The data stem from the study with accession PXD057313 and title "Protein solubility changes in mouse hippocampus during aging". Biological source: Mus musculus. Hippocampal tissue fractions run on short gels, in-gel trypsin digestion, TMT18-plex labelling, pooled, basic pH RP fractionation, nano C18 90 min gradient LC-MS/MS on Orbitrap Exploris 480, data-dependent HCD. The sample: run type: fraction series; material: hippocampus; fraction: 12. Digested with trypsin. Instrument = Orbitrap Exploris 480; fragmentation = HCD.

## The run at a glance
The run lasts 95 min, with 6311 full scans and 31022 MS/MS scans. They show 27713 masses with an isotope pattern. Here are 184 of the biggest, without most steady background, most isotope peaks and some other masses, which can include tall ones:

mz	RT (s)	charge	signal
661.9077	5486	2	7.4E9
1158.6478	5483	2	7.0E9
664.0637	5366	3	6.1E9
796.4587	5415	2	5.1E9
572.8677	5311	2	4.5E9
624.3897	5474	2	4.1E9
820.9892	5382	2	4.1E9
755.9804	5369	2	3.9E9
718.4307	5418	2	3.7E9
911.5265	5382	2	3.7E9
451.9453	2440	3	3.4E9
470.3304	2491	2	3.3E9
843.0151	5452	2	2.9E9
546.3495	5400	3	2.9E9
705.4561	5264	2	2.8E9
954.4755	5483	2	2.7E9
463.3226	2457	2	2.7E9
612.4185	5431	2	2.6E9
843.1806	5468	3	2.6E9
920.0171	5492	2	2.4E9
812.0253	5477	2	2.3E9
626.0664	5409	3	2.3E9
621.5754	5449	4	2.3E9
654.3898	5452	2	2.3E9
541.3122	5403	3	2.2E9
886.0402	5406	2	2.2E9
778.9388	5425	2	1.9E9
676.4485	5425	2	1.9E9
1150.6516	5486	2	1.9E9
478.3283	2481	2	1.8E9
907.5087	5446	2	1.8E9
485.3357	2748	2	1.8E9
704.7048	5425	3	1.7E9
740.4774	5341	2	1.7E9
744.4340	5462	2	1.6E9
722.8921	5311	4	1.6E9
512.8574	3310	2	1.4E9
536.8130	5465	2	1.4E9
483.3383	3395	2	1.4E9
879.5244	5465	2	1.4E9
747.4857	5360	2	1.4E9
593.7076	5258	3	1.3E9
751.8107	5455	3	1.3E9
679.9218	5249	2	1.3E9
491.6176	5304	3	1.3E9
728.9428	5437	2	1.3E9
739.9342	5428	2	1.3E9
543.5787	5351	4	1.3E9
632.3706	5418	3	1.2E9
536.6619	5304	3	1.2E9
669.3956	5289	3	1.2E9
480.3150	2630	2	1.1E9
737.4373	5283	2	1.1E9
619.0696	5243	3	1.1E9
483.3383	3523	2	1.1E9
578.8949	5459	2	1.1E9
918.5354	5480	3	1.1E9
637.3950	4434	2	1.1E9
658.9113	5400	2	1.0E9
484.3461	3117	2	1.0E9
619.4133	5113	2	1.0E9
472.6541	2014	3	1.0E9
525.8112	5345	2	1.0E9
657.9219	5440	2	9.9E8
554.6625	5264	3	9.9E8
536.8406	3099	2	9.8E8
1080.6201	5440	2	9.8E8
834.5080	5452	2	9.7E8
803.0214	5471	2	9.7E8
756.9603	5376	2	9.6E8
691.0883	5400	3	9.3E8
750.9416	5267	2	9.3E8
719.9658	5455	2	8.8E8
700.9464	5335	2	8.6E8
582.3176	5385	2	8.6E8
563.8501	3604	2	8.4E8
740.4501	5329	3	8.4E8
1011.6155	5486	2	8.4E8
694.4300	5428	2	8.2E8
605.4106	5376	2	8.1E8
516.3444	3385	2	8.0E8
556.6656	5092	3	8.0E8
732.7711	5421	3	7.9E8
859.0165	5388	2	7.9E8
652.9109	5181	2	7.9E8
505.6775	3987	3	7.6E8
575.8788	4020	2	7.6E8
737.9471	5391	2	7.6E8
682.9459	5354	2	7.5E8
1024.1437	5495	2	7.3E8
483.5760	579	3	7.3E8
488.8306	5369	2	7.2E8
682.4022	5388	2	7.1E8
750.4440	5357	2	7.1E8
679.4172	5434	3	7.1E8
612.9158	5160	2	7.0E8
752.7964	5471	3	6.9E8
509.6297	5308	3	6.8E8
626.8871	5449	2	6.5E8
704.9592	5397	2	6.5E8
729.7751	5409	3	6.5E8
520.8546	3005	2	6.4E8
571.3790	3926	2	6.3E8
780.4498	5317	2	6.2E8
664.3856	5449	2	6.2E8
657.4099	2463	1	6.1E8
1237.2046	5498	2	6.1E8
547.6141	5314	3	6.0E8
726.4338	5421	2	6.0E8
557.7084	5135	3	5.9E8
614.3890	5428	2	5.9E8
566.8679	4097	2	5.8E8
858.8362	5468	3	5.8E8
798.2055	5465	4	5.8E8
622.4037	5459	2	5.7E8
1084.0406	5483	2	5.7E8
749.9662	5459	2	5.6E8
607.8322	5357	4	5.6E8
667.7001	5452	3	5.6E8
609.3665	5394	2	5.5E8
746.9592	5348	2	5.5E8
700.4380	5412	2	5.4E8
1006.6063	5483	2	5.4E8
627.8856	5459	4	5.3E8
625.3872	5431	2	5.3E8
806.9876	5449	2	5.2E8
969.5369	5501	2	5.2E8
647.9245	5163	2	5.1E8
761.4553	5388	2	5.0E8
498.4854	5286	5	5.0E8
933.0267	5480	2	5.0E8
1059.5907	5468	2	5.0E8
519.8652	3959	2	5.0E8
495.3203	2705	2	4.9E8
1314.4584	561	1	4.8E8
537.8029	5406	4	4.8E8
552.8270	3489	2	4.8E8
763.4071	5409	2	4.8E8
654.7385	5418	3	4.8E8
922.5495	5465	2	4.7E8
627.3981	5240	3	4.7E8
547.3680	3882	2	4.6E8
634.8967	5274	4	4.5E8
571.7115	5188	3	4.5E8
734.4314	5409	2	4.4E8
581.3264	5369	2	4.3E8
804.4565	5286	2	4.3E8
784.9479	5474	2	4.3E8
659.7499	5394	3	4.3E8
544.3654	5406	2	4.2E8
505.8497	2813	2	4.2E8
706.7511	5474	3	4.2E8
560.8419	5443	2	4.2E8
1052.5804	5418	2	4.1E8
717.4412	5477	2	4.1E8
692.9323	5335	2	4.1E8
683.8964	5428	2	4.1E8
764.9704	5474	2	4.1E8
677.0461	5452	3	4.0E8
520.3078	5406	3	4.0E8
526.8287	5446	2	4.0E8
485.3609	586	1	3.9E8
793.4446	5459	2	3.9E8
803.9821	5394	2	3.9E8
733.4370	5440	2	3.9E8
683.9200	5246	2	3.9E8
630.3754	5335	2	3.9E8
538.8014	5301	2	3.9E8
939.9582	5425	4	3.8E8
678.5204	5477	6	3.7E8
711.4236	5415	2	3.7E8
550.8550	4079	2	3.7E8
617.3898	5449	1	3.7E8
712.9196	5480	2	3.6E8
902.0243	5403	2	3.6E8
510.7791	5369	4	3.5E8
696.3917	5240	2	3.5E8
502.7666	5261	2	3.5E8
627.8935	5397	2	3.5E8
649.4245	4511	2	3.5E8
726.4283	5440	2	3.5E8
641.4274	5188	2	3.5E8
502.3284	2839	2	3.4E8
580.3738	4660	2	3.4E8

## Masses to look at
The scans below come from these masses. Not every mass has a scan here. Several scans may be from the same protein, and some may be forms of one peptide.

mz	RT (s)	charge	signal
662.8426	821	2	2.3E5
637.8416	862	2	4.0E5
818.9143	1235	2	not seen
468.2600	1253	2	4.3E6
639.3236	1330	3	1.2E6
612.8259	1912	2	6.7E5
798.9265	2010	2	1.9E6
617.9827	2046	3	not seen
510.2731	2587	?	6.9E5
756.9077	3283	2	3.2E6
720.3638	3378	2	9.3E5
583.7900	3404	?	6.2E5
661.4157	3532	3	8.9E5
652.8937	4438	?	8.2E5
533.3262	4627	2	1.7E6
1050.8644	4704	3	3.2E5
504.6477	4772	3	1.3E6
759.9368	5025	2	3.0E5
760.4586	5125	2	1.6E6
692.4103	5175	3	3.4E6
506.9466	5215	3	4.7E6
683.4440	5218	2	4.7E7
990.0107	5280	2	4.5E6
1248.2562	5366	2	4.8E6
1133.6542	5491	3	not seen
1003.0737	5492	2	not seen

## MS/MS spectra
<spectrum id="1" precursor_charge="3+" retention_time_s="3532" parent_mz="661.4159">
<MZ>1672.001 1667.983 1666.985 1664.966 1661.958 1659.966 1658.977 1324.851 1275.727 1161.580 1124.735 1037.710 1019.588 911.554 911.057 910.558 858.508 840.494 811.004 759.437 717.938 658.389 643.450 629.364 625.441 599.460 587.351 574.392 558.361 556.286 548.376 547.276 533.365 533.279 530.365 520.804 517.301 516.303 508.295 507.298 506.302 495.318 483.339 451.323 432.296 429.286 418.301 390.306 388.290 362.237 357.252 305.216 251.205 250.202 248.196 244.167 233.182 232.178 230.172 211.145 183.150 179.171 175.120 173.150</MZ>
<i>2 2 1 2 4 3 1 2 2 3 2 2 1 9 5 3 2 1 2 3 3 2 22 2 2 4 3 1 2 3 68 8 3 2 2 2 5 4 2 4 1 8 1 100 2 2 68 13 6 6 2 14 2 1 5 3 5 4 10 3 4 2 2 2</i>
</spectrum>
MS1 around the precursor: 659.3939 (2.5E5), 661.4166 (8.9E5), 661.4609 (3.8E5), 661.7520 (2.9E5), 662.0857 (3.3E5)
Top candidate: [+304.2071]-GPQATVSGK[+304.2071]PK[+304.2071] [0.99]
Protein: Testis-specific Y-encoded-like protein 5 (Tspyl5, Q69ZB3)
Matched peaks: cleaved tag at 305.216, b1 at 362.237, y1 at 451.323, y2-H2O at 530.365, y2 at 548.376, b3 at 587.351, b4 at 658.389, b9^2 at 717.938, b5 at 759.437, y10^2 at 811.004, b6-H2O at 840.494, b6 at 858.508, y4 at 1037.710, y5 at 1124.735, y7 at 1324.851

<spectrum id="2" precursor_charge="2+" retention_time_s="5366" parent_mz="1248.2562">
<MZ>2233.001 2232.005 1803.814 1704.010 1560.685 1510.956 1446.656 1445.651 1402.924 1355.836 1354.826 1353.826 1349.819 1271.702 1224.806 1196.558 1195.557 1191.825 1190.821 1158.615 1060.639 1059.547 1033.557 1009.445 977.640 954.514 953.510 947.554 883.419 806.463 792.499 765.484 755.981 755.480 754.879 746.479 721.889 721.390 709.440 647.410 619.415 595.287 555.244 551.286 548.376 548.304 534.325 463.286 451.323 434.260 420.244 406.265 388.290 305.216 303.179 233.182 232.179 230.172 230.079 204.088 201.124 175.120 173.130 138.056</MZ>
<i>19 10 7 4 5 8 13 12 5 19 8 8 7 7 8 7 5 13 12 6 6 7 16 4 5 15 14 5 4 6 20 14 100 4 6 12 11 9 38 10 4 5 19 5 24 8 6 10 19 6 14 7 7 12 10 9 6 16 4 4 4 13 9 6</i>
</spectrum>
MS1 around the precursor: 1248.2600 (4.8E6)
Top candidate: [+304.2071]-ENPNQTAVIK[+304.2071]PFPK[+304.2071] [0.99]
Protein: Metabotropic glutamate receptor 5 (Grm5, Q3UVX5)
Matched peaks: cleaved tag at 305.216, a1 at 406.265, b1 at 434.260, y1 at 451.323, b2 at 548.304, y2 at 548.376, y4 at 792.499, b7 at 1059.547, b8 at 1158.615, y5 at 1224.806, b9 at 1271.702, b10 at 1704.010

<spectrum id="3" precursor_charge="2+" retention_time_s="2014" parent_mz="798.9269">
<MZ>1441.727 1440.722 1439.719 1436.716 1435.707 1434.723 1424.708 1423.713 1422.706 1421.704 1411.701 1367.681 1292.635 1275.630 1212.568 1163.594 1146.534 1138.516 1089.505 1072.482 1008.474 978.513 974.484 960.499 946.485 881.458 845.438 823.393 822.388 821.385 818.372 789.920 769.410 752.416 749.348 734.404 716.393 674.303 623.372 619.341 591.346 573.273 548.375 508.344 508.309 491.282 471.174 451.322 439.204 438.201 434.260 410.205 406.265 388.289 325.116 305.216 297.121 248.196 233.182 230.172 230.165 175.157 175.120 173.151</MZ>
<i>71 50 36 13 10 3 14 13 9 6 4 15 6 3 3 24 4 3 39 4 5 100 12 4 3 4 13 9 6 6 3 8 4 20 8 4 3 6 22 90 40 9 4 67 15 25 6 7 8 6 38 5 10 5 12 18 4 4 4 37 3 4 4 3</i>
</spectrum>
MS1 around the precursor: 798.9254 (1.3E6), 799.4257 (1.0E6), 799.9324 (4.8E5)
Top candidate: [+304.2071]-EGQPEEDGK[+304.2071] [0.99]
Protein: High mobility group nucleosome-binding domain-containing protein 5 (Hmgn5, Q9JL35)
Matched peaks: cleaved tag at 305.216, a1 at 406.265, b1 at 434.260, y1 at 451.322, int. PEED at 471.174, b2 at 491.282, y2 at 508.344, a3 at 591.346, b3 at 619.341, y3 at 623.372, b4 at 716.393, y4-H2O at 734.404, y4 at 752.416, parent-H2O^2 at 789.920, b5 at 845.438, y5 at 881.458, a6 at 946.485, y6-H2O at 960.499, b6 at 974.484, y6 at 978.513, b7-NH3 at 1072.482, b7 at 1089.505, b8 at 1146.534, y8 at 1163.594

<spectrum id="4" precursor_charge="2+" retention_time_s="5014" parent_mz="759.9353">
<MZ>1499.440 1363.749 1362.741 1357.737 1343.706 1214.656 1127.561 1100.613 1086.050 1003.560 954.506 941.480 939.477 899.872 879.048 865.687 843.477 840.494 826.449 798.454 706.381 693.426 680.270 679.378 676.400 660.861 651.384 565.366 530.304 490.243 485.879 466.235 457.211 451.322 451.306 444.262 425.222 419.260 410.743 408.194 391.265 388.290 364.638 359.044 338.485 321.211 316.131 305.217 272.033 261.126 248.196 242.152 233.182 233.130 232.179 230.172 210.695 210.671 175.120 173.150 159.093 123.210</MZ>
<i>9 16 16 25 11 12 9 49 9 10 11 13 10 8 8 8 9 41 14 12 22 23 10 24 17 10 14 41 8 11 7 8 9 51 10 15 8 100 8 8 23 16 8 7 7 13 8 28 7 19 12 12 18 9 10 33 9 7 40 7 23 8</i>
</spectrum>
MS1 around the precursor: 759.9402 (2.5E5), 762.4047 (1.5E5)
Top candidate: [+304.2071]-NPYFQNK[+304.2071] [0.99]
Protein: Testis-specific Y-encoded-like protein 5 (Tspyl5, Q69ZB3)
Matched peaks: int. PY-CO at 233.130, int. PY at 261.126, cleaved tag at 305.217, a1 at 391.265, int. PYF at 408.194, b1 at 419.260, y1 at 451.322, y2 at 565.366, a3 at 651.384, y3-NH3 at 676.400, b3 at 679.378, y3 at 693.426, a4 at 798.454, b4 at 826.449, y4 at 840.494, b5 at 954.506, y5 at 1003.560, y6 at 1100.613

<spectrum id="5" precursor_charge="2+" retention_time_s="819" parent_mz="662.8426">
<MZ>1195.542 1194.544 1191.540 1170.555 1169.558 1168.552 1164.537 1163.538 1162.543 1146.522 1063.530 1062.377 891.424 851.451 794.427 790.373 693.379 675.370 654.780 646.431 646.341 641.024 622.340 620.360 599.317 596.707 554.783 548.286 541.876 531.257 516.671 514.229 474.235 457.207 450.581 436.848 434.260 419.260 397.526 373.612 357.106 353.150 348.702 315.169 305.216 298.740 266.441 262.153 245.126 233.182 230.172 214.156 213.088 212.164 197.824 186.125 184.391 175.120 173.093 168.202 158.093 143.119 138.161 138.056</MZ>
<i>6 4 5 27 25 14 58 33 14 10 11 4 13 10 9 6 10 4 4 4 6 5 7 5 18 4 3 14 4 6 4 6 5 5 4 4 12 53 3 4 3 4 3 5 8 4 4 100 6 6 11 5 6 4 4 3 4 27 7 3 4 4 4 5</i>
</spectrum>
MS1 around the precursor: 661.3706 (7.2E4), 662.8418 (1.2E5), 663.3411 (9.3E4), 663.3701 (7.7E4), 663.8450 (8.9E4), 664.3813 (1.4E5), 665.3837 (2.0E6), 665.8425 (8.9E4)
Top candidate: [+304.2071]-ETSATGPDSR [0.99]
Protein: Selenocysteine insertion sequence-binding protein 2-like (Secisbp2l, Q6A098)
Matched peaks: y1-NH3 at 158.093, y1 at 175.120, y2-NH3 at 245.126, y2 at 262.153, cleaved tag at 305.216, b1 at 434.260, y4-NH3 at 457.207, y4 at 474.235, y5-NH3 at 514.229, y5 at 531.257, b3 at 622.340, b4-H2O at 675.370, b4 at 693.379, y8 at 790.373, b5 at 794.427, b6 at 851.451, y9 at 891.424, b8 at 1063.530

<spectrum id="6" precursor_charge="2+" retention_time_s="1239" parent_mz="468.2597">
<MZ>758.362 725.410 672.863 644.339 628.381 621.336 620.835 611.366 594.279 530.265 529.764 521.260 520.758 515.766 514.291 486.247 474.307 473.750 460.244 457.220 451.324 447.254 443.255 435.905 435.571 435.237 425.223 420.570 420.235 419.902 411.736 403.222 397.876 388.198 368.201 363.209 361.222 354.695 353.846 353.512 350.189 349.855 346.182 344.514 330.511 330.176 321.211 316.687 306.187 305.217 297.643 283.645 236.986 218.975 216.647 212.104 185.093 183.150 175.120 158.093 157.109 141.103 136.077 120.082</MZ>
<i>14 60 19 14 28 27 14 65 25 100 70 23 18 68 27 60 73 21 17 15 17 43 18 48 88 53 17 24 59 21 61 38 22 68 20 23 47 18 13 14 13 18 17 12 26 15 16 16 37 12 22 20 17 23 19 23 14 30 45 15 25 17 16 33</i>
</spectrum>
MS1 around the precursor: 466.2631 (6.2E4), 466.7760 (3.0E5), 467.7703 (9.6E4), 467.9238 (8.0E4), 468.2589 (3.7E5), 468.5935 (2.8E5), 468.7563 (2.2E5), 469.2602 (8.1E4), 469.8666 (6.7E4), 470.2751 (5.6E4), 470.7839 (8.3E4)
Top candidate: [+42.0106]-APNHLSVR [0.99]
Protein: Probable N-acetyltransferase 14 (Nat14, Q8BVG8)
Matched peaks: y1-H2O at 157.109, y1-NH3 at 158.093, y1 at 175.120, y5^2 at 306.187, y6-NH3^2 at 354.695, y3 at 361.222, y6^2 at 363.209, y7-NH3^2 at 403.222, y7^2 at 411.736, y4 at 474.307, y5 at 611.366, y6 at 725.410

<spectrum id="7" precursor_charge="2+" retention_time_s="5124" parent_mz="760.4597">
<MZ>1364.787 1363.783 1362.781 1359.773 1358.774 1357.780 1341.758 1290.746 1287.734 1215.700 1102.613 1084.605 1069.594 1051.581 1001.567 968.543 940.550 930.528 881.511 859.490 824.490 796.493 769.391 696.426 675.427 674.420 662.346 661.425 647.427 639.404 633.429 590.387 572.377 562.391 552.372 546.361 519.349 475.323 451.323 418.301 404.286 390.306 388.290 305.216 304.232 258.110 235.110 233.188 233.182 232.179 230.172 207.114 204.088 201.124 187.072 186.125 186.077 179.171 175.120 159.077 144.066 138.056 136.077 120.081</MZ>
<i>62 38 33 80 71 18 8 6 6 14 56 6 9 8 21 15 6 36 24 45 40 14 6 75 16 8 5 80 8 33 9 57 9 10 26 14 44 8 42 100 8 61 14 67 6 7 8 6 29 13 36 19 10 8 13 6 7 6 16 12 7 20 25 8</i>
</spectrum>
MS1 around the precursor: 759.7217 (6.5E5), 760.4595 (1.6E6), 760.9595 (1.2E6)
Top candidate: [+304.2071]-ITAAYGSTK[+304.2071] [0.99]
Protein: Membrane-associated phosphatidylinositol transfer protein 3 (Pitpnm3, Q3UHE1)
Matched peaks: immonium Y at 136.077, int. AY-CO at 207.114, int. AY at 235.110, cleaved tag at 305.216, a1 at 390.306, b1 at 418.301, y1 at 451.323, b2 at 519.349, y2 at 552.372, a3 at 562.391, b3-H2O at 572.377, b3 at 590.387, a4 at 633.429, y3 at 639.404, b4 at 661.425, y4 at 696.426, a5 at 796.493, b5 at 824.490, y5 at 859.490, b6 at 881.511, y6 at 930.528, a7 at 940.550, b7 at 968.543, y7 at 1001.567, b8-H2O at 1051.581, b8 at 1069.594, y8-H2O at 1084.605, y8 at 1102.613

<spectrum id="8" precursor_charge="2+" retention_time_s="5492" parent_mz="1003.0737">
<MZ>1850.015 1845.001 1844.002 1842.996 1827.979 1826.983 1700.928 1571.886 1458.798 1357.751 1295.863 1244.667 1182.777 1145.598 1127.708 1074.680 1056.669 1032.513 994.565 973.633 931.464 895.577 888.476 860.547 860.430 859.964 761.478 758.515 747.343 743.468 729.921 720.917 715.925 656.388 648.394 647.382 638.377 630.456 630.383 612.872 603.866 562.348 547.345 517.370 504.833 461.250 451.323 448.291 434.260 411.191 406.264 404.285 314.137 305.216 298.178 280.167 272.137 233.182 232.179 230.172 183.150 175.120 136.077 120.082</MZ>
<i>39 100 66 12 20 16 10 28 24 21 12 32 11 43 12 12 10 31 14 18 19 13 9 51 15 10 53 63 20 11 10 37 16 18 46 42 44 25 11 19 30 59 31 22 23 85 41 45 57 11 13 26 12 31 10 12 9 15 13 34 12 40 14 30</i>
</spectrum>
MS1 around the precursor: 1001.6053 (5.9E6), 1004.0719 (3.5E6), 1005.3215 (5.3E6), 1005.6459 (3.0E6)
Top candidate: [+304.2071]-ELTLVLTAIGNDTANR [0.99]
Protein: Arf-GAP with GTPase, ANK repeat and PH domain-containing protein 2 (Agap2, Q3UHD9)
Matched peaks: y1 at 175.120, y2-NH3 at 272.137, cleaved tag at 305.216, a1 at 406.264, b1 at 434.260, y4 at 461.250, b2 at 547.345, b3-H2O at 630.383, b3 at 648.394, b4-H2O at 743.468, y7 at 747.343, b4 at 761.478, y8 at 860.430, b5 at 860.547, y9 at 931.464, b6 at 973.633, parent-NH3^2 at 994.565, y10 at 1032.513, b7-H2O at 1056.669, b7 at 1074.680, b8-H2O at 1127.708, y11 at 1145.598, y12 at 1244.667, y13 at 1357.751, y14 at 1458.798, y15 at 1571.886

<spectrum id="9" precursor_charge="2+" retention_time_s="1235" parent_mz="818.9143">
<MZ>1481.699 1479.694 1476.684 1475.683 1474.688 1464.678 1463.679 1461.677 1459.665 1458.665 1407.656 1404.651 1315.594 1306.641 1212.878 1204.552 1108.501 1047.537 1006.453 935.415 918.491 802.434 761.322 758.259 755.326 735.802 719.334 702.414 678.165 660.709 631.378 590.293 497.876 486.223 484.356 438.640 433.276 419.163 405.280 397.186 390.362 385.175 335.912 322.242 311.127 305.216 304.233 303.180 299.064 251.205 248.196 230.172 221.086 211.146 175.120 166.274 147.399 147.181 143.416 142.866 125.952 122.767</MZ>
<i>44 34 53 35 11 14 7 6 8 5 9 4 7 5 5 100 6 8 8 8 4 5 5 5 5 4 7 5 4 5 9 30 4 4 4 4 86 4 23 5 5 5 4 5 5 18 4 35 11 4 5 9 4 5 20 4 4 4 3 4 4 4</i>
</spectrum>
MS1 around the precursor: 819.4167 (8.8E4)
Top candidate: [+304.2071]-QPTADTEASEQR [0.99]
Protein: Nucleoporin NUP188 (Nup188, Q6ZQH8)
Matched peaks: y1 at 175.120, y2 at 303.180, cleaved tag at 305.216, int. PTAD at 385.175, a1 at 405.280, b1 at 433.276, int. PTADT at 486.223, y5 at 590.293, b3 at 631.378, b4 at 702.414, y6 at 719.334, b6 at 918.491, y8 at 935.415, y9 at 1006.453, b7 at 1047.537, y11 at 1204.552

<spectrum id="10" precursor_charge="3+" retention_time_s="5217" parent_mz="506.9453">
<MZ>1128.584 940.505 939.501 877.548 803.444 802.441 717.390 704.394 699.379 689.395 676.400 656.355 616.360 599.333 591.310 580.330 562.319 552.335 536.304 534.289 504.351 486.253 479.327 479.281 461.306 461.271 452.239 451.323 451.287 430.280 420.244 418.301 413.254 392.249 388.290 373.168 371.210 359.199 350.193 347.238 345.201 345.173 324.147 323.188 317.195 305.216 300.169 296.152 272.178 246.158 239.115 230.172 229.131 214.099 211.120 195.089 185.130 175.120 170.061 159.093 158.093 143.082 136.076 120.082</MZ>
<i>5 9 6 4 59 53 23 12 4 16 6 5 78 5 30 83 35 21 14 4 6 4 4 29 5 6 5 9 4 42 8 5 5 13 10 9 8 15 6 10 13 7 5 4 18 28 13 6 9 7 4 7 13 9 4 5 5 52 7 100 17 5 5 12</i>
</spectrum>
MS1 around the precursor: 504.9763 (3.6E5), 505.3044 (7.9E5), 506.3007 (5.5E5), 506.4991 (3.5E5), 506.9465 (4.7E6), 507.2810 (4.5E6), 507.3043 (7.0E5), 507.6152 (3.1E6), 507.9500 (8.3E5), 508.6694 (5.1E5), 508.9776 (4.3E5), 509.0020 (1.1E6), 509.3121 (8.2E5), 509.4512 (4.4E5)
Top candidate: [+304.2071]-SSTHWWLAAR [0.99]
Protein: NCK-interacting protein with SH3 domain (Nckipsd, Q9ESJ4)
Matched peaks: int. AA at 143.082, y1-NH3 at 158.093, immonium W at 159.093, y1 at 175.120, int. LA at 185.130, int. TH-CO at 211.120, y2-NH3 at 229.131, int. TH at 239.115, y2 at 246.158, int. HW-CO at 296.152, y3-NH3 at 300.169, cleaved tag at 305.216, y3 at 317.195, int. HW at 324.147, int. WW-CO at 345.173, b4-H2O^2 at 350.193, b4^2 at 359.199, int. WLA at 371.210, int. WW at 373.168, b1 at 392.249, y4-NH3 at 413.254, y4 at 430.280, a2 at 451.287, b5^2 at 452.239, b2-H2O at 461.271, b2 at 479.281, int. WWL at 486.253, a3 at 552.335, b3-H2O at 562.319, b3 at 580.330, y5-NH3 at 599.333, y5 at 616.360, a4 at 689.395, b4-H2O at 699.379, b4 at 717.390, y6 at 802.441, y7 at 939.501

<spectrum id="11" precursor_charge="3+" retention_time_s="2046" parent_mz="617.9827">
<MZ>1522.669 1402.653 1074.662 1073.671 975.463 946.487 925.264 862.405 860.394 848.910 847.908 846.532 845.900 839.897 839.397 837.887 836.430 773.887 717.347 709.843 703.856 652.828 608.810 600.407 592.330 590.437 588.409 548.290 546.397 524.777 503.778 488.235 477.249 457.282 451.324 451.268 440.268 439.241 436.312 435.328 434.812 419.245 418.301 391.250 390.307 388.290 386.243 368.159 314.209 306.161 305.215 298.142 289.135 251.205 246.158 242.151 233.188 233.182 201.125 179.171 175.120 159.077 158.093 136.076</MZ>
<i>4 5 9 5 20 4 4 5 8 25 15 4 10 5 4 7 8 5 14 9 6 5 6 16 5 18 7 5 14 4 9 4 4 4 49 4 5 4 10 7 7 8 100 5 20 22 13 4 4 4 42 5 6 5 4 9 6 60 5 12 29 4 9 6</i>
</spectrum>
Top candidate: [+304.2071]-ETGERPSNEEIMR [0.99]
Protein: Mitochondrial proton/calcium exchanger protein (Letm1, Q9Z2I0)
Matched peaks: y1-NH3 at 158.093, y1 at 175.120, y2-NH3 at 289.135, cleaved tag at 305.215, y2 at 306.161, y3 at 419.245, b5^2 at 439.241, y8^2 at 488.235, y4 at 548.290, b3 at 592.330, b9^2 at 652.828, y12^2 at 709.843, b10^2 at 717.347, b11^2 at 773.887, y7-H2O at 860.394, y8 at 975.463

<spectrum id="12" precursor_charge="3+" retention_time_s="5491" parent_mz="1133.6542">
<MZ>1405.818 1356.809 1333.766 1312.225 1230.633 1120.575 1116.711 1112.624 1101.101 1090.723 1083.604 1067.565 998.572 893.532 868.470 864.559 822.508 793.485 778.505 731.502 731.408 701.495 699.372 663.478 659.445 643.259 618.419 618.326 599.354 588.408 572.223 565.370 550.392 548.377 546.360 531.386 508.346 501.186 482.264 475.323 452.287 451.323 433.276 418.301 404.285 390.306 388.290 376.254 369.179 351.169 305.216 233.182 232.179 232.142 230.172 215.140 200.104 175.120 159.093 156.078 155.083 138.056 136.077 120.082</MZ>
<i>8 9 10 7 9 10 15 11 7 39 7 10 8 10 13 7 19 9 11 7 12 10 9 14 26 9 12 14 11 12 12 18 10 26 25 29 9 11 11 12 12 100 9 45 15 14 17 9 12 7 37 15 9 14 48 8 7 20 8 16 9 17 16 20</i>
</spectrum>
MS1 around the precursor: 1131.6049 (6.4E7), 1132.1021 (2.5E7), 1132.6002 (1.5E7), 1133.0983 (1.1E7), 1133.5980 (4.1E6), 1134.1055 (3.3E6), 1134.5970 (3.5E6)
Top candidate: [+304.2071]-LISLTSALDDNK[+304.2071]DGNINIDDLVK[+304.2071] [0.99]
Protein: Mitochondrial proton/calcium exchanger protein (Letm1, Q9Z2I0)
Matched peaks: cleaved tag at 305.216, a1 at 390.306, b1 at 418.301, y1 at 451.323, b2 at 531.386, y2 at 550.392, b3 at 618.419, y3 at 663.478, b4 at 731.502, y4 at 778.505, y5 at 893.532, b15^2 at 1083.604, b10 at 1333.766

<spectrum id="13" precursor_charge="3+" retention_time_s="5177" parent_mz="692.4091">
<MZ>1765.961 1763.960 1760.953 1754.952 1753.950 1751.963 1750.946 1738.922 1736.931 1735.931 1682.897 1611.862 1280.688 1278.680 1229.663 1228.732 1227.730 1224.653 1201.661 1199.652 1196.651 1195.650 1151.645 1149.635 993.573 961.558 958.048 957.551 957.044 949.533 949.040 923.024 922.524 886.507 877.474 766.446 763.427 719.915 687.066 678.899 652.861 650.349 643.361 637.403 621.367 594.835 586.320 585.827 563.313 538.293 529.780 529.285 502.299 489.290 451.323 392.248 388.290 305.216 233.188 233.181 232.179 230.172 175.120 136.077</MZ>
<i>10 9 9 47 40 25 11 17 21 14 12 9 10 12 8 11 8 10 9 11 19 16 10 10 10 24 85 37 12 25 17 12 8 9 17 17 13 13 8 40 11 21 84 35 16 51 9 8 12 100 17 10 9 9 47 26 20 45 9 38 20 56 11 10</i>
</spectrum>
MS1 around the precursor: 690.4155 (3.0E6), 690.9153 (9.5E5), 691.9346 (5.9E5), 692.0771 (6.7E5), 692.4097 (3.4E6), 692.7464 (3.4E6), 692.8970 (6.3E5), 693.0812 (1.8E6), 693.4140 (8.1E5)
Top candidate: [+304.2071]-SGNSLNK[+304.2071]EWK[+304.2071] [0.90]
Protein: Arf-GAP with GTPase, ANK repeat and PH domain-containing protein 2 (Agap2, Q3UHD9)
Matched peaks: cleaved tag at 305.216, b1 at 392.248, y1 at 451.323, b3 at 563.313, y2 at 637.403, b4 at 650.349, b8^2 at 719.915, b5 at 763.427, y3 at 766.446, b6 at 877.474

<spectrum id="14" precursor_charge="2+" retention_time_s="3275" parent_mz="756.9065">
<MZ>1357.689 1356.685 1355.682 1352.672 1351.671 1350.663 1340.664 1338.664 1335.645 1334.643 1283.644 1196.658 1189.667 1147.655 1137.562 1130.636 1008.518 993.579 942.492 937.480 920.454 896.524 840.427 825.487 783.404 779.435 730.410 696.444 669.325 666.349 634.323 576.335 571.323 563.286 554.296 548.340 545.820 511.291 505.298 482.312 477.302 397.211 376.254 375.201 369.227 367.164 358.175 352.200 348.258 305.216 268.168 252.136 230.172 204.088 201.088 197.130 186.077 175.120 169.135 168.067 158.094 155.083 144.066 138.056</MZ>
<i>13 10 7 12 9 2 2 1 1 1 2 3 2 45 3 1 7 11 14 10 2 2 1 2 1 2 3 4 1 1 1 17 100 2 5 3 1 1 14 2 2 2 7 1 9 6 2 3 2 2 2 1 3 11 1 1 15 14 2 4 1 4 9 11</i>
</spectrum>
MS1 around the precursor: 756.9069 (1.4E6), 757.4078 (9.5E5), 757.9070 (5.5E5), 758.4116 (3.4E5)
Top candidate: [+304.2071]-AEAPGPDPVAER [0.99]
Protein: Anoctamin-8 (Ano8, Q6PB70)
Matched peaks: int. PG at 155.083, y1-NH3 at 158.094, int. PV-CO at 169.135, y1 at 175.120, int. PV at 197.130, int. EA at 201.088, int. PGP at 252.136, int. PVA at 268.168, cleaved tag at 305.216, a1 at 348.258, y3-NH3 at 358.175, int. PGPD at 367.164, y3 at 375.201, b1 at 376.254, int. PVAE at 397.211, a2 at 477.302, b2 at 505.298, a3 at 548.340, y5-NH3 at 554.296, int. PGPDPV at 563.286, y5 at 571.323, b3 at 576.335, y6-NH3 at 669.325, b5 at 730.410, y7 at 783.404, y8 at 840.427, y9-NH3 at 920.454, y9 at 937.480, b7 at 942.492, y10 at 1008.518, y11 at 1137.562

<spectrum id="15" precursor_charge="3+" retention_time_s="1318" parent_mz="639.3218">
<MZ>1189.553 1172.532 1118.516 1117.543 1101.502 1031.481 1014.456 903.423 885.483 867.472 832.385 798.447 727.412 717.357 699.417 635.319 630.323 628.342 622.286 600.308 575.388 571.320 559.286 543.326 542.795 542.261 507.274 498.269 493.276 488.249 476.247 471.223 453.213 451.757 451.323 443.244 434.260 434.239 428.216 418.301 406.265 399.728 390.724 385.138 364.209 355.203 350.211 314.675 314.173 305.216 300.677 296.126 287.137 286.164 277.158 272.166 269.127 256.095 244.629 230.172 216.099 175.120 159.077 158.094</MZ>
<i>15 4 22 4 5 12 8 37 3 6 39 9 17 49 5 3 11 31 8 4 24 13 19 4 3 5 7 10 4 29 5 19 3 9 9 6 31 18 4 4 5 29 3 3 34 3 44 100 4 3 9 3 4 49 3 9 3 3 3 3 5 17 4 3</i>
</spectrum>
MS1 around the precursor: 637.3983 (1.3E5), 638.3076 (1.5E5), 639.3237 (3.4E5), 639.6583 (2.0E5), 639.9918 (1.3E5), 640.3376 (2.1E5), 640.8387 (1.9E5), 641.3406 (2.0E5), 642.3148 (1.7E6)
Top candidate: [+304.2071]-EHGVASQADSAAPSER [0.99]
Protein: DnaJ homolog subfamily C member 2 (Dnajc2, P54103)
Matched peaks: y1-NH3 at 158.094, int. AS at 159.077, y1 at 175.120, int. SQ at 216.099, y4^2 at 244.629, b2-H2O^2 at 277.158, b2^2 at 286.164, y2-NH3 at 287.137, cleaved tag at 305.216, b3^2 at 314.675, b4-H2O^2 at 355.203, b4^2 at 364.209, b5-H2O^2 at 390.724, b5^2 at 399.728, a1 at 406.265, b6-H2O^2 at 434.239, b1 at 434.260, b6^2 at 443.244, y4-NH3 at 471.223, y4 at 488.249, b7-H2O^2 at 498.269, b7^2 at 507.274, y5-NH3 at 542.261, b8^2 at 542.795, a2 at 543.326, y5 at 559.286, b2 at 571.320, b9^2 at 600.308, b3 at 628.342, y6 at 630.323, a4 at 699.417, y7 at 717.357, b4 at 727.412, b5 at 798.447, y8 at 832.385, b6-H2O at 867.472, b6 at 885.483, y9 at 903.423, y10-NH3 at 1014.456, y10 at 1031.481, y11 at 1118.516, y12-NH3 at 1172.532, y12 at 1189.553

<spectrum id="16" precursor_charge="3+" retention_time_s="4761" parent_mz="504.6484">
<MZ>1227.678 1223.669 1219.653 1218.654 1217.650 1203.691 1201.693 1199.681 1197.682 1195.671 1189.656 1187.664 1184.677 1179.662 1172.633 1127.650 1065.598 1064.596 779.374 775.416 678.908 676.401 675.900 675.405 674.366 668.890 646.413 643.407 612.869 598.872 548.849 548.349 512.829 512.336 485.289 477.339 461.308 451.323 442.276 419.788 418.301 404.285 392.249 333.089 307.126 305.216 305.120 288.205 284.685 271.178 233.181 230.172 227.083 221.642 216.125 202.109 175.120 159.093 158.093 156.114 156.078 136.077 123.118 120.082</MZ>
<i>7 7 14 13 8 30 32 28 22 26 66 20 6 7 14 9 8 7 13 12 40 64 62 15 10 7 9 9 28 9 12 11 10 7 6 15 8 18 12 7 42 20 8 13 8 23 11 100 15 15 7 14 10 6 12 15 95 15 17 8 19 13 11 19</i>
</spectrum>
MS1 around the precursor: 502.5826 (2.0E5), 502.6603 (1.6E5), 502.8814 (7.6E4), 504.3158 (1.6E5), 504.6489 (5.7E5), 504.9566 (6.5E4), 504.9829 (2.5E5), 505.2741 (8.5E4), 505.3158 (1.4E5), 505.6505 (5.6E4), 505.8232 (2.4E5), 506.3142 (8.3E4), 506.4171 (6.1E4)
Top candidate: [+304.2071]-K[+304.2071]TWAEIR [0.98]
Protein: MAP7 domain-containing protein 1 (Map7d1, A2AJI0)
Matched peaks: y1-NH3 at 158.093, immonium W at 159.093, y1 at 175.120, y2-NH3 at 271.178, y2 at 288.205, cleaved tag at 305.216, b2^2 at 419.788, b3^2 at 512.829, b4^2 at 548.349, b4^2 13C at 548.849, b5^2 at 612.869, y5 at 674.366, y6 at 775.416

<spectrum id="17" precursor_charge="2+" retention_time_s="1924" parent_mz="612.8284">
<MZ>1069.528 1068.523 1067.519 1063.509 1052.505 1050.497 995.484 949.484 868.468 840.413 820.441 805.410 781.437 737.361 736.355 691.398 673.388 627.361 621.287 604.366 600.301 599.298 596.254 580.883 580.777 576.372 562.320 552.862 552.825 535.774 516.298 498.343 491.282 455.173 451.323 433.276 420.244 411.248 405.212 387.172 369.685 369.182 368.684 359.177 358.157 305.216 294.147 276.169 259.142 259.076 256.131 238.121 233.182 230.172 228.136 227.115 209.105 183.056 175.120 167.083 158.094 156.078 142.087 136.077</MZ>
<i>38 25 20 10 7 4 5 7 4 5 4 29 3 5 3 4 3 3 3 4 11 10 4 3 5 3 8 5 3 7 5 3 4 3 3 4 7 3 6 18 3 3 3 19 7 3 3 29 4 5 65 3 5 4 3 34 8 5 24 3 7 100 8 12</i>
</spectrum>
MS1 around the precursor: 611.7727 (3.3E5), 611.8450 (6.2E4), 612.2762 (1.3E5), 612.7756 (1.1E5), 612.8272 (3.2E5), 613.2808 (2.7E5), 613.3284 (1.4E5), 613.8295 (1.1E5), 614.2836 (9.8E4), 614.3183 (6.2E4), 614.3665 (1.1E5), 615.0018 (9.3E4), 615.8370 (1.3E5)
Top candidate: [+304.2071]-DALSEETR [0.99]
Protein: Golgb1 protein (Golgb1, B2RWW2)
Matched peaks: y1-NH3 at 158.094, y1 at 175.120, y2-NH3 at 259.142, y2 at 276.169, cleaved tag at 305.216, y6-NH3^2 at 359.177, y3 at 405.212, b1 at 420.244, b2 at 491.282, a3 at 576.372, b3 at 604.366, y5 at 621.287, b4-H2O at 673.388, b4 at 691.398, y7 at 805.410, b5 at 820.441, b6 at 949.484

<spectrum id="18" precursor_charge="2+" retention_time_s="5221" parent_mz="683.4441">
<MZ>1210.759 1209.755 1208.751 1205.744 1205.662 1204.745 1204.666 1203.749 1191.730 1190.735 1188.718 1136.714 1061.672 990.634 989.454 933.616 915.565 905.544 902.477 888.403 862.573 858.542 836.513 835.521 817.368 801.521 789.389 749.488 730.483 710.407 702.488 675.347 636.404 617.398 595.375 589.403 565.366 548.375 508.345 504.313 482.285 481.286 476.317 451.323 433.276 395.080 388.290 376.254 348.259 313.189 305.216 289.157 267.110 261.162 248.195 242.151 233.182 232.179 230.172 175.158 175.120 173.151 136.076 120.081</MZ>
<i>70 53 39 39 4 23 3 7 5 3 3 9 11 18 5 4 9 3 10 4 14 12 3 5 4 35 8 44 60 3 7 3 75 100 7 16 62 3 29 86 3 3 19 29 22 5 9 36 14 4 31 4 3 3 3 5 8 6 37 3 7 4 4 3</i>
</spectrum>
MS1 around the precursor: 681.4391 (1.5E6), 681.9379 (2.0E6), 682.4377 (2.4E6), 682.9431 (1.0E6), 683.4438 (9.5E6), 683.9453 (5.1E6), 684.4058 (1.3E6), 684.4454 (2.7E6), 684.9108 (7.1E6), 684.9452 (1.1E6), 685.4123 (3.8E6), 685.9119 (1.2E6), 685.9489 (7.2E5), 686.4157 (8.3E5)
Top candidate: [+304.2071]-QALLAGGK[+304.2071] [0.99]
Protein: G0/G1 switch protein 2 (G0s2, Q61585)
Matched peaks: int. LAG at 242.151, cleaved tag at 305.216, b1 at 433.276, y1 at 451.323, a2 at 476.317, b2 at 504.313, y2 at 508.345, y3 at 565.366, a3 at 589.403, b3 at 617.398, y4 at 636.404, a4 at 702.488, b4 at 730.483, y5 at 749.488, b5 at 801.521, b6 at 858.542, y6 at 862.573, b7 at 915.565, y7 at 933.616

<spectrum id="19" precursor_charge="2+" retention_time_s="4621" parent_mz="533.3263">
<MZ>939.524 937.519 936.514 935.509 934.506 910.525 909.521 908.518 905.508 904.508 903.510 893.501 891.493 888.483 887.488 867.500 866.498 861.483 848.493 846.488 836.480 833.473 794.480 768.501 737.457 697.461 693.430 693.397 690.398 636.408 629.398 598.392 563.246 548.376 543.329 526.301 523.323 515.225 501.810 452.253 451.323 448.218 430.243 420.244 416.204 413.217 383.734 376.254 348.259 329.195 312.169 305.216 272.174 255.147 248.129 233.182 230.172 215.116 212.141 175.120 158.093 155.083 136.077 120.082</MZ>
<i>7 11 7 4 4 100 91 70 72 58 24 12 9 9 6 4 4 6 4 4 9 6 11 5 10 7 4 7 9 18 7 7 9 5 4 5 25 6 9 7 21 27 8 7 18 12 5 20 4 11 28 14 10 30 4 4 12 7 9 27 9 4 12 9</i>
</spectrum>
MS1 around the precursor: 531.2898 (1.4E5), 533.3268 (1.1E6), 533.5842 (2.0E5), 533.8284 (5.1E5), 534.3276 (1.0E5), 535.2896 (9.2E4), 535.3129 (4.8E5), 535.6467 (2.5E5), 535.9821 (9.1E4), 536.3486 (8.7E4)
Top candidate: [+304.2071]-AFLTGPR [0.99]
Protein: Progestin and adipoQ receptor family member 4 (Paqr4, Q9JJE4)
Matched peaks: immonium F at 120.082, y1-NH3 at 158.093, y1 at 175.120, y2-NH3 at 255.147, y2 at 272.174, cleaved tag at 305.216, y3-NH3 at 312.169, y3 at 329.195, a1 at 348.259, b1 at 376.254, y4-NH3 at 413.217, y4 at 430.243, b2 at 523.323, y5-NH3 at 526.301, y5 at 543.329, b3 at 636.408, y6 at 690.398, b4 at 737.457, b5 at 794.480

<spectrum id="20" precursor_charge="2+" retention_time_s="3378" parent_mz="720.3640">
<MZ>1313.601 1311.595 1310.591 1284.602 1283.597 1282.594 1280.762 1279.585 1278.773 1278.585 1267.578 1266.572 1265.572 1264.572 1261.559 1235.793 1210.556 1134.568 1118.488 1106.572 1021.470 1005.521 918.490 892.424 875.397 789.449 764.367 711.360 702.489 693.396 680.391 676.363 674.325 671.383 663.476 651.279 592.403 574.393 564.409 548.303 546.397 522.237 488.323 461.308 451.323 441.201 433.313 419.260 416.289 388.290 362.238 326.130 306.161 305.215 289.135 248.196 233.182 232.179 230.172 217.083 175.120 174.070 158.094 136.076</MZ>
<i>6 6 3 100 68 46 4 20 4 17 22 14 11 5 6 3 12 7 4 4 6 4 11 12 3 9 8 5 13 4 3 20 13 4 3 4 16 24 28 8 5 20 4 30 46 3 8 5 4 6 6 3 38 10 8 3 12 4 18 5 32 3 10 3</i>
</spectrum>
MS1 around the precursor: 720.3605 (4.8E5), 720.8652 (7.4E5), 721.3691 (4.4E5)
Top candidate: [+304.2071]-NEQLESEMR [0.99]
Protein: Golgb1 protein (Golgb1, B2RWW2)
Matched peaks: y1-NH3 at 158.094, y1 at 175.120, y2-NH3 at 289.135, cleaved tag at 305.215, y2 at 306.161, b1 at 419.260, y4 at 522.237, b2 at 548.303, y5 at 651.279, b3 at 676.363, parent-H2O^2 at 711.360, y6 at 764.367, b4 at 789.449, y7-NH3 at 875.397, y7 at 892.424, b5 at 918.490, b6 at 1005.521, y8 at 1021.470, a7 at 1106.572, b7 at 1134.568

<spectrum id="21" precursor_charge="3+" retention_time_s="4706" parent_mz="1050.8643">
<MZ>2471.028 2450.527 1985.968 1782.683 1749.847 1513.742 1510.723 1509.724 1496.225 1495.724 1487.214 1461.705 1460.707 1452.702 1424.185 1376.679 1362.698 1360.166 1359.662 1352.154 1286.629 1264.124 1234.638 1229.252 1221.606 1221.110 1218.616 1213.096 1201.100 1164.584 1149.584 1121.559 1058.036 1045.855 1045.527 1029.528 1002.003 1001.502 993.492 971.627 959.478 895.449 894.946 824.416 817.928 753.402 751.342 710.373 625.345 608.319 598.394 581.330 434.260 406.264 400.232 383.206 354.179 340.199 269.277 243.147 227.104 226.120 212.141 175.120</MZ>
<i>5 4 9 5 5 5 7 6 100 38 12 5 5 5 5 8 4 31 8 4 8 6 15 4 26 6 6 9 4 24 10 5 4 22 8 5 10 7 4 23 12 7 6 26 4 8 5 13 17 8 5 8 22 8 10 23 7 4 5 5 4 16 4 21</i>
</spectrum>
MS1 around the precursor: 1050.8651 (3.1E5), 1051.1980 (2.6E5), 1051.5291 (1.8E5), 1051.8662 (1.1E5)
Top candidate: [+304.2071]-EFENPEVPREEQQPQQQQPQPQR [0.99]
Protein: Double-strand-break repair protein rad21 homolog (Rad21, Q61550)
Matched peaks: y1 at 175.120, int. QQP at 354.179, y3-NH3 at 383.206, y3 at 400.232, a1 at 406.264, b1 at 434.260, b2 at 581.330, y5-NH3 at 608.319, y5 at 625.345, b3 at 710.373, y6 at 753.402, b4 at 824.416, b12^2 at 894.946, b12^2 13C at 895.449, y16^2 at 1001.502, y16^2 13C at 1002.003, b7 at 1149.584, y20^2 at 1221.110, y10 at 1234.638, y11 at 1362.698

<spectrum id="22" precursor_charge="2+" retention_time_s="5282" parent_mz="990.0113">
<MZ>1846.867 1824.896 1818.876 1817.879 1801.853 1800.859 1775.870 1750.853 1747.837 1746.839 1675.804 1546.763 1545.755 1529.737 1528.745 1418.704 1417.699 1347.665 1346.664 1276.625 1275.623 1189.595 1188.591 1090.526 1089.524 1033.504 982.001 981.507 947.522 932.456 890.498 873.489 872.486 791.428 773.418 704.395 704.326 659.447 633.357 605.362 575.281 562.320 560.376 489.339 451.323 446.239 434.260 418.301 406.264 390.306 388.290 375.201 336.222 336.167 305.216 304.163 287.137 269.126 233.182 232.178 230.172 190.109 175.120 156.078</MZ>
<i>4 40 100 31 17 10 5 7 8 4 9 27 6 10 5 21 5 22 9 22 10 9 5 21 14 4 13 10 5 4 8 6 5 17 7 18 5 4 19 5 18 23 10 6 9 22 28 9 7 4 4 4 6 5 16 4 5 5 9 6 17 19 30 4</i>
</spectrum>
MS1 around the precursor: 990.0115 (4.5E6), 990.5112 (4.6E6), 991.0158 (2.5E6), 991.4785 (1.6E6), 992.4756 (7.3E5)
Top candidate: [+304.2071]-EQAASVGTQVEEAAER [0.99]
Protein: E3 ubiquitin-protein ligase TRIM56 (Trim56, Q80VI1)
Matched peaks: y1 at 175.120, y2-NH3 at 287.137, y2 at 304.163, cleaved tag at 305.216, y3 at 375.201, a1 at 406.264, b1 at 434.260, y4 at 446.239, b2 at 562.320, y5 at 575.281, a3 at 605.362, b3 at 633.357, y6 at 704.326, b4 at 704.395, b5-H2O at 773.418, b5 at 791.428, b6-H2O at 872.486, b6-H2O 13C at 873.489, b6 at 890.498, b7 at 947.522, y10 at 1089.524, y11 at 1188.591, y12 at 1275.623, y13 at 1346.664, y14 at 1417.699, y15-NH3 at 1528.745, y15 at 1545.755

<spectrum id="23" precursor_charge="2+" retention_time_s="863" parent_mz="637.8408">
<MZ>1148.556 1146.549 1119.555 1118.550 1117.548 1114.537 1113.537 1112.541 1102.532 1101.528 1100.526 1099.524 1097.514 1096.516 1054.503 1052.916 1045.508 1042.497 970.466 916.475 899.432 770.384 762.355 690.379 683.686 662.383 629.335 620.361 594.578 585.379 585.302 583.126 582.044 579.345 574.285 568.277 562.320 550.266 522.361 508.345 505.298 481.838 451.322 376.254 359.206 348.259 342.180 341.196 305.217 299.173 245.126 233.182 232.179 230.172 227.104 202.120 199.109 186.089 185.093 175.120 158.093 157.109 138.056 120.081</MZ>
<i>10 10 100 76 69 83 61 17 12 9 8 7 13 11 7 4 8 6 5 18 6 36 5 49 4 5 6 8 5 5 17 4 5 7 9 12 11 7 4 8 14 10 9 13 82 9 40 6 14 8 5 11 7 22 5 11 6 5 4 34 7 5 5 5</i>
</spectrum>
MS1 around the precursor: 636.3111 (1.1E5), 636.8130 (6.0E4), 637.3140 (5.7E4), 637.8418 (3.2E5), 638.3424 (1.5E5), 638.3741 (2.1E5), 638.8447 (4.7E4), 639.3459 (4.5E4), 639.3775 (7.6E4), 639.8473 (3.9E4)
Top candidate: [+304.2071]-AEGQPEPSR [0.99]
Protein: Receptor-type tyrosine-protein phosphatase-like N (Ptprn, Q60673)
Matched peaks: y1-H2O at 157.109, y1-NH3 at 158.093, y1 at 175.120, y2-NH3 at 245.126, cleaved tag at 305.217, y3-H2O at 341.196, y3-NH3 at 342.180, a1 at 348.259, y3 at 359.206, b1 at 376.254, b2 at 505.298, b3 at 562.320, y5-NH3 at 568.277, y5 at 585.302, a4 at 662.383, b4 at 690.379, y7 at 770.384, y8 at 899.432, b6 at 916.475

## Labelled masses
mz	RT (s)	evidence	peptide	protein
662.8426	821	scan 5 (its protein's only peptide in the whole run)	[+304.2071]-ETSATGPDSR	Secisbp2l (rests on one peptide)
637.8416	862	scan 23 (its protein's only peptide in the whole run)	[+304.2071]-AEGQPEPSR	Ptprn (rests on one peptide)
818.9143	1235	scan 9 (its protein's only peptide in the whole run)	[+304.2071]-QPTADTEASEQR	Nup188 (rests on one peptide)
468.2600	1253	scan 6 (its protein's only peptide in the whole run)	[+42.0106]-APNHLSVR	Nat14 (rests on one peptide)
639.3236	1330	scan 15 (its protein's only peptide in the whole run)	[+304.2071]-EHGVASQADSAAPSER	Dnajc2 (rests on one peptide)
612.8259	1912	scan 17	[+304.2071]-DALSEETR	Golgb1
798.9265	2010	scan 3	[+304.2071]-EGQPEEDGK[+304.2071]	Hmgn5
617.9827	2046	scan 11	[+304.2071]-ETGERPSNEEIMR	Letm1
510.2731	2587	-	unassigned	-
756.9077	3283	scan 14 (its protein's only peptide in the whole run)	[+304.2071]-AEAPGPDPVAER	Ano8 (rests on one peptide)
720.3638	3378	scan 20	[+304.2071]-NEQLESEMR	Golgb1
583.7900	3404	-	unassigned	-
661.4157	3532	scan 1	[+304.2071]-GPQATVSGK[+304.2071]PK[+304.2071]	Tspyl5
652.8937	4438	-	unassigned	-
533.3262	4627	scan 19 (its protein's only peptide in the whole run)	[+304.2071]-AFLTGPR	Paqr4 (rests on one peptide)
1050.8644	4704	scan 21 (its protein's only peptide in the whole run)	[+304.2071]-EFENPEVPREEQQPQQQQPQPQR	Rad21 (rests on one peptide)
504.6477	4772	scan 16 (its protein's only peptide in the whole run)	[+304.2071]-K[+304.2071]TWAEIR	Map7d1 (rests on one peptide)
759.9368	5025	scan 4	[+304.2071]-NPYFQNK[+304.2071]	Tspyl5
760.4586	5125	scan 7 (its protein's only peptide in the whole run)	[+304.2071]-ITAAYGSTK[+304.2071]	Pitpnm3 (rests on one peptide)
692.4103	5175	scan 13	[+304.2071]-SGNSLNK[+304.2071]EWK[+304.2071]	Agap2
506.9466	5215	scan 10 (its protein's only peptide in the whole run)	[+304.2071]-SSTHWWLAAR	Nckipsd (rests on one peptide)
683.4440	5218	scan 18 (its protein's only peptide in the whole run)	[+304.2071]-QALLAGGK[+304.2071]	G0s2 (rests on one peptide)
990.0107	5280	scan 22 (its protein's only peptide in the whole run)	[+304.2071]-EQAASVGTQVEEAAER	Trim56 (rests on one peptide)
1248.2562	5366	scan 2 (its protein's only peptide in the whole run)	[+304.2071]-ENPNQTAVIK[+304.2071]PFPK[+304.2071]	Grm5 (rests on one peptide)
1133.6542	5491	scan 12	[+304.2071]-LISLTSALDDNK[+304.2071]DGNINIDDLVK[+304.2071]	Letm1
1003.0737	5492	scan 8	[+304.2071]-ELTLVLTAIGNDTANR	Agap2

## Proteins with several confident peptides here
- Scans 1 and 4: 2 peptides of Testis-specific Y-encoded-like protein 5 (Tspyl5, Q69ZB3). These scans cover residues 152-162 and 295-301 of its 406 residues.
- Scans 8 and 13: 2 peptides of Arf-GAP with GTPase, ANK repeat and PH domain-containing protein 2 (Agap2, Q3UHD9). These scans cover residues 681-690 and 988-1003 of its 1186 residues.
- Scans 11 and 12: 2 peptides of Mitochondrial proton/calcium exchanger protein (Letm1, Q9Z2I0). These scans cover residues 294-306 and 667-689 of its 738 residues.
- Scans 17 and 20: 2 peptides of Golgb1 protein (Golgb1, B2RWW2). These scans cover residues 1738-1745 and 1939-1947 of its 3238 residues.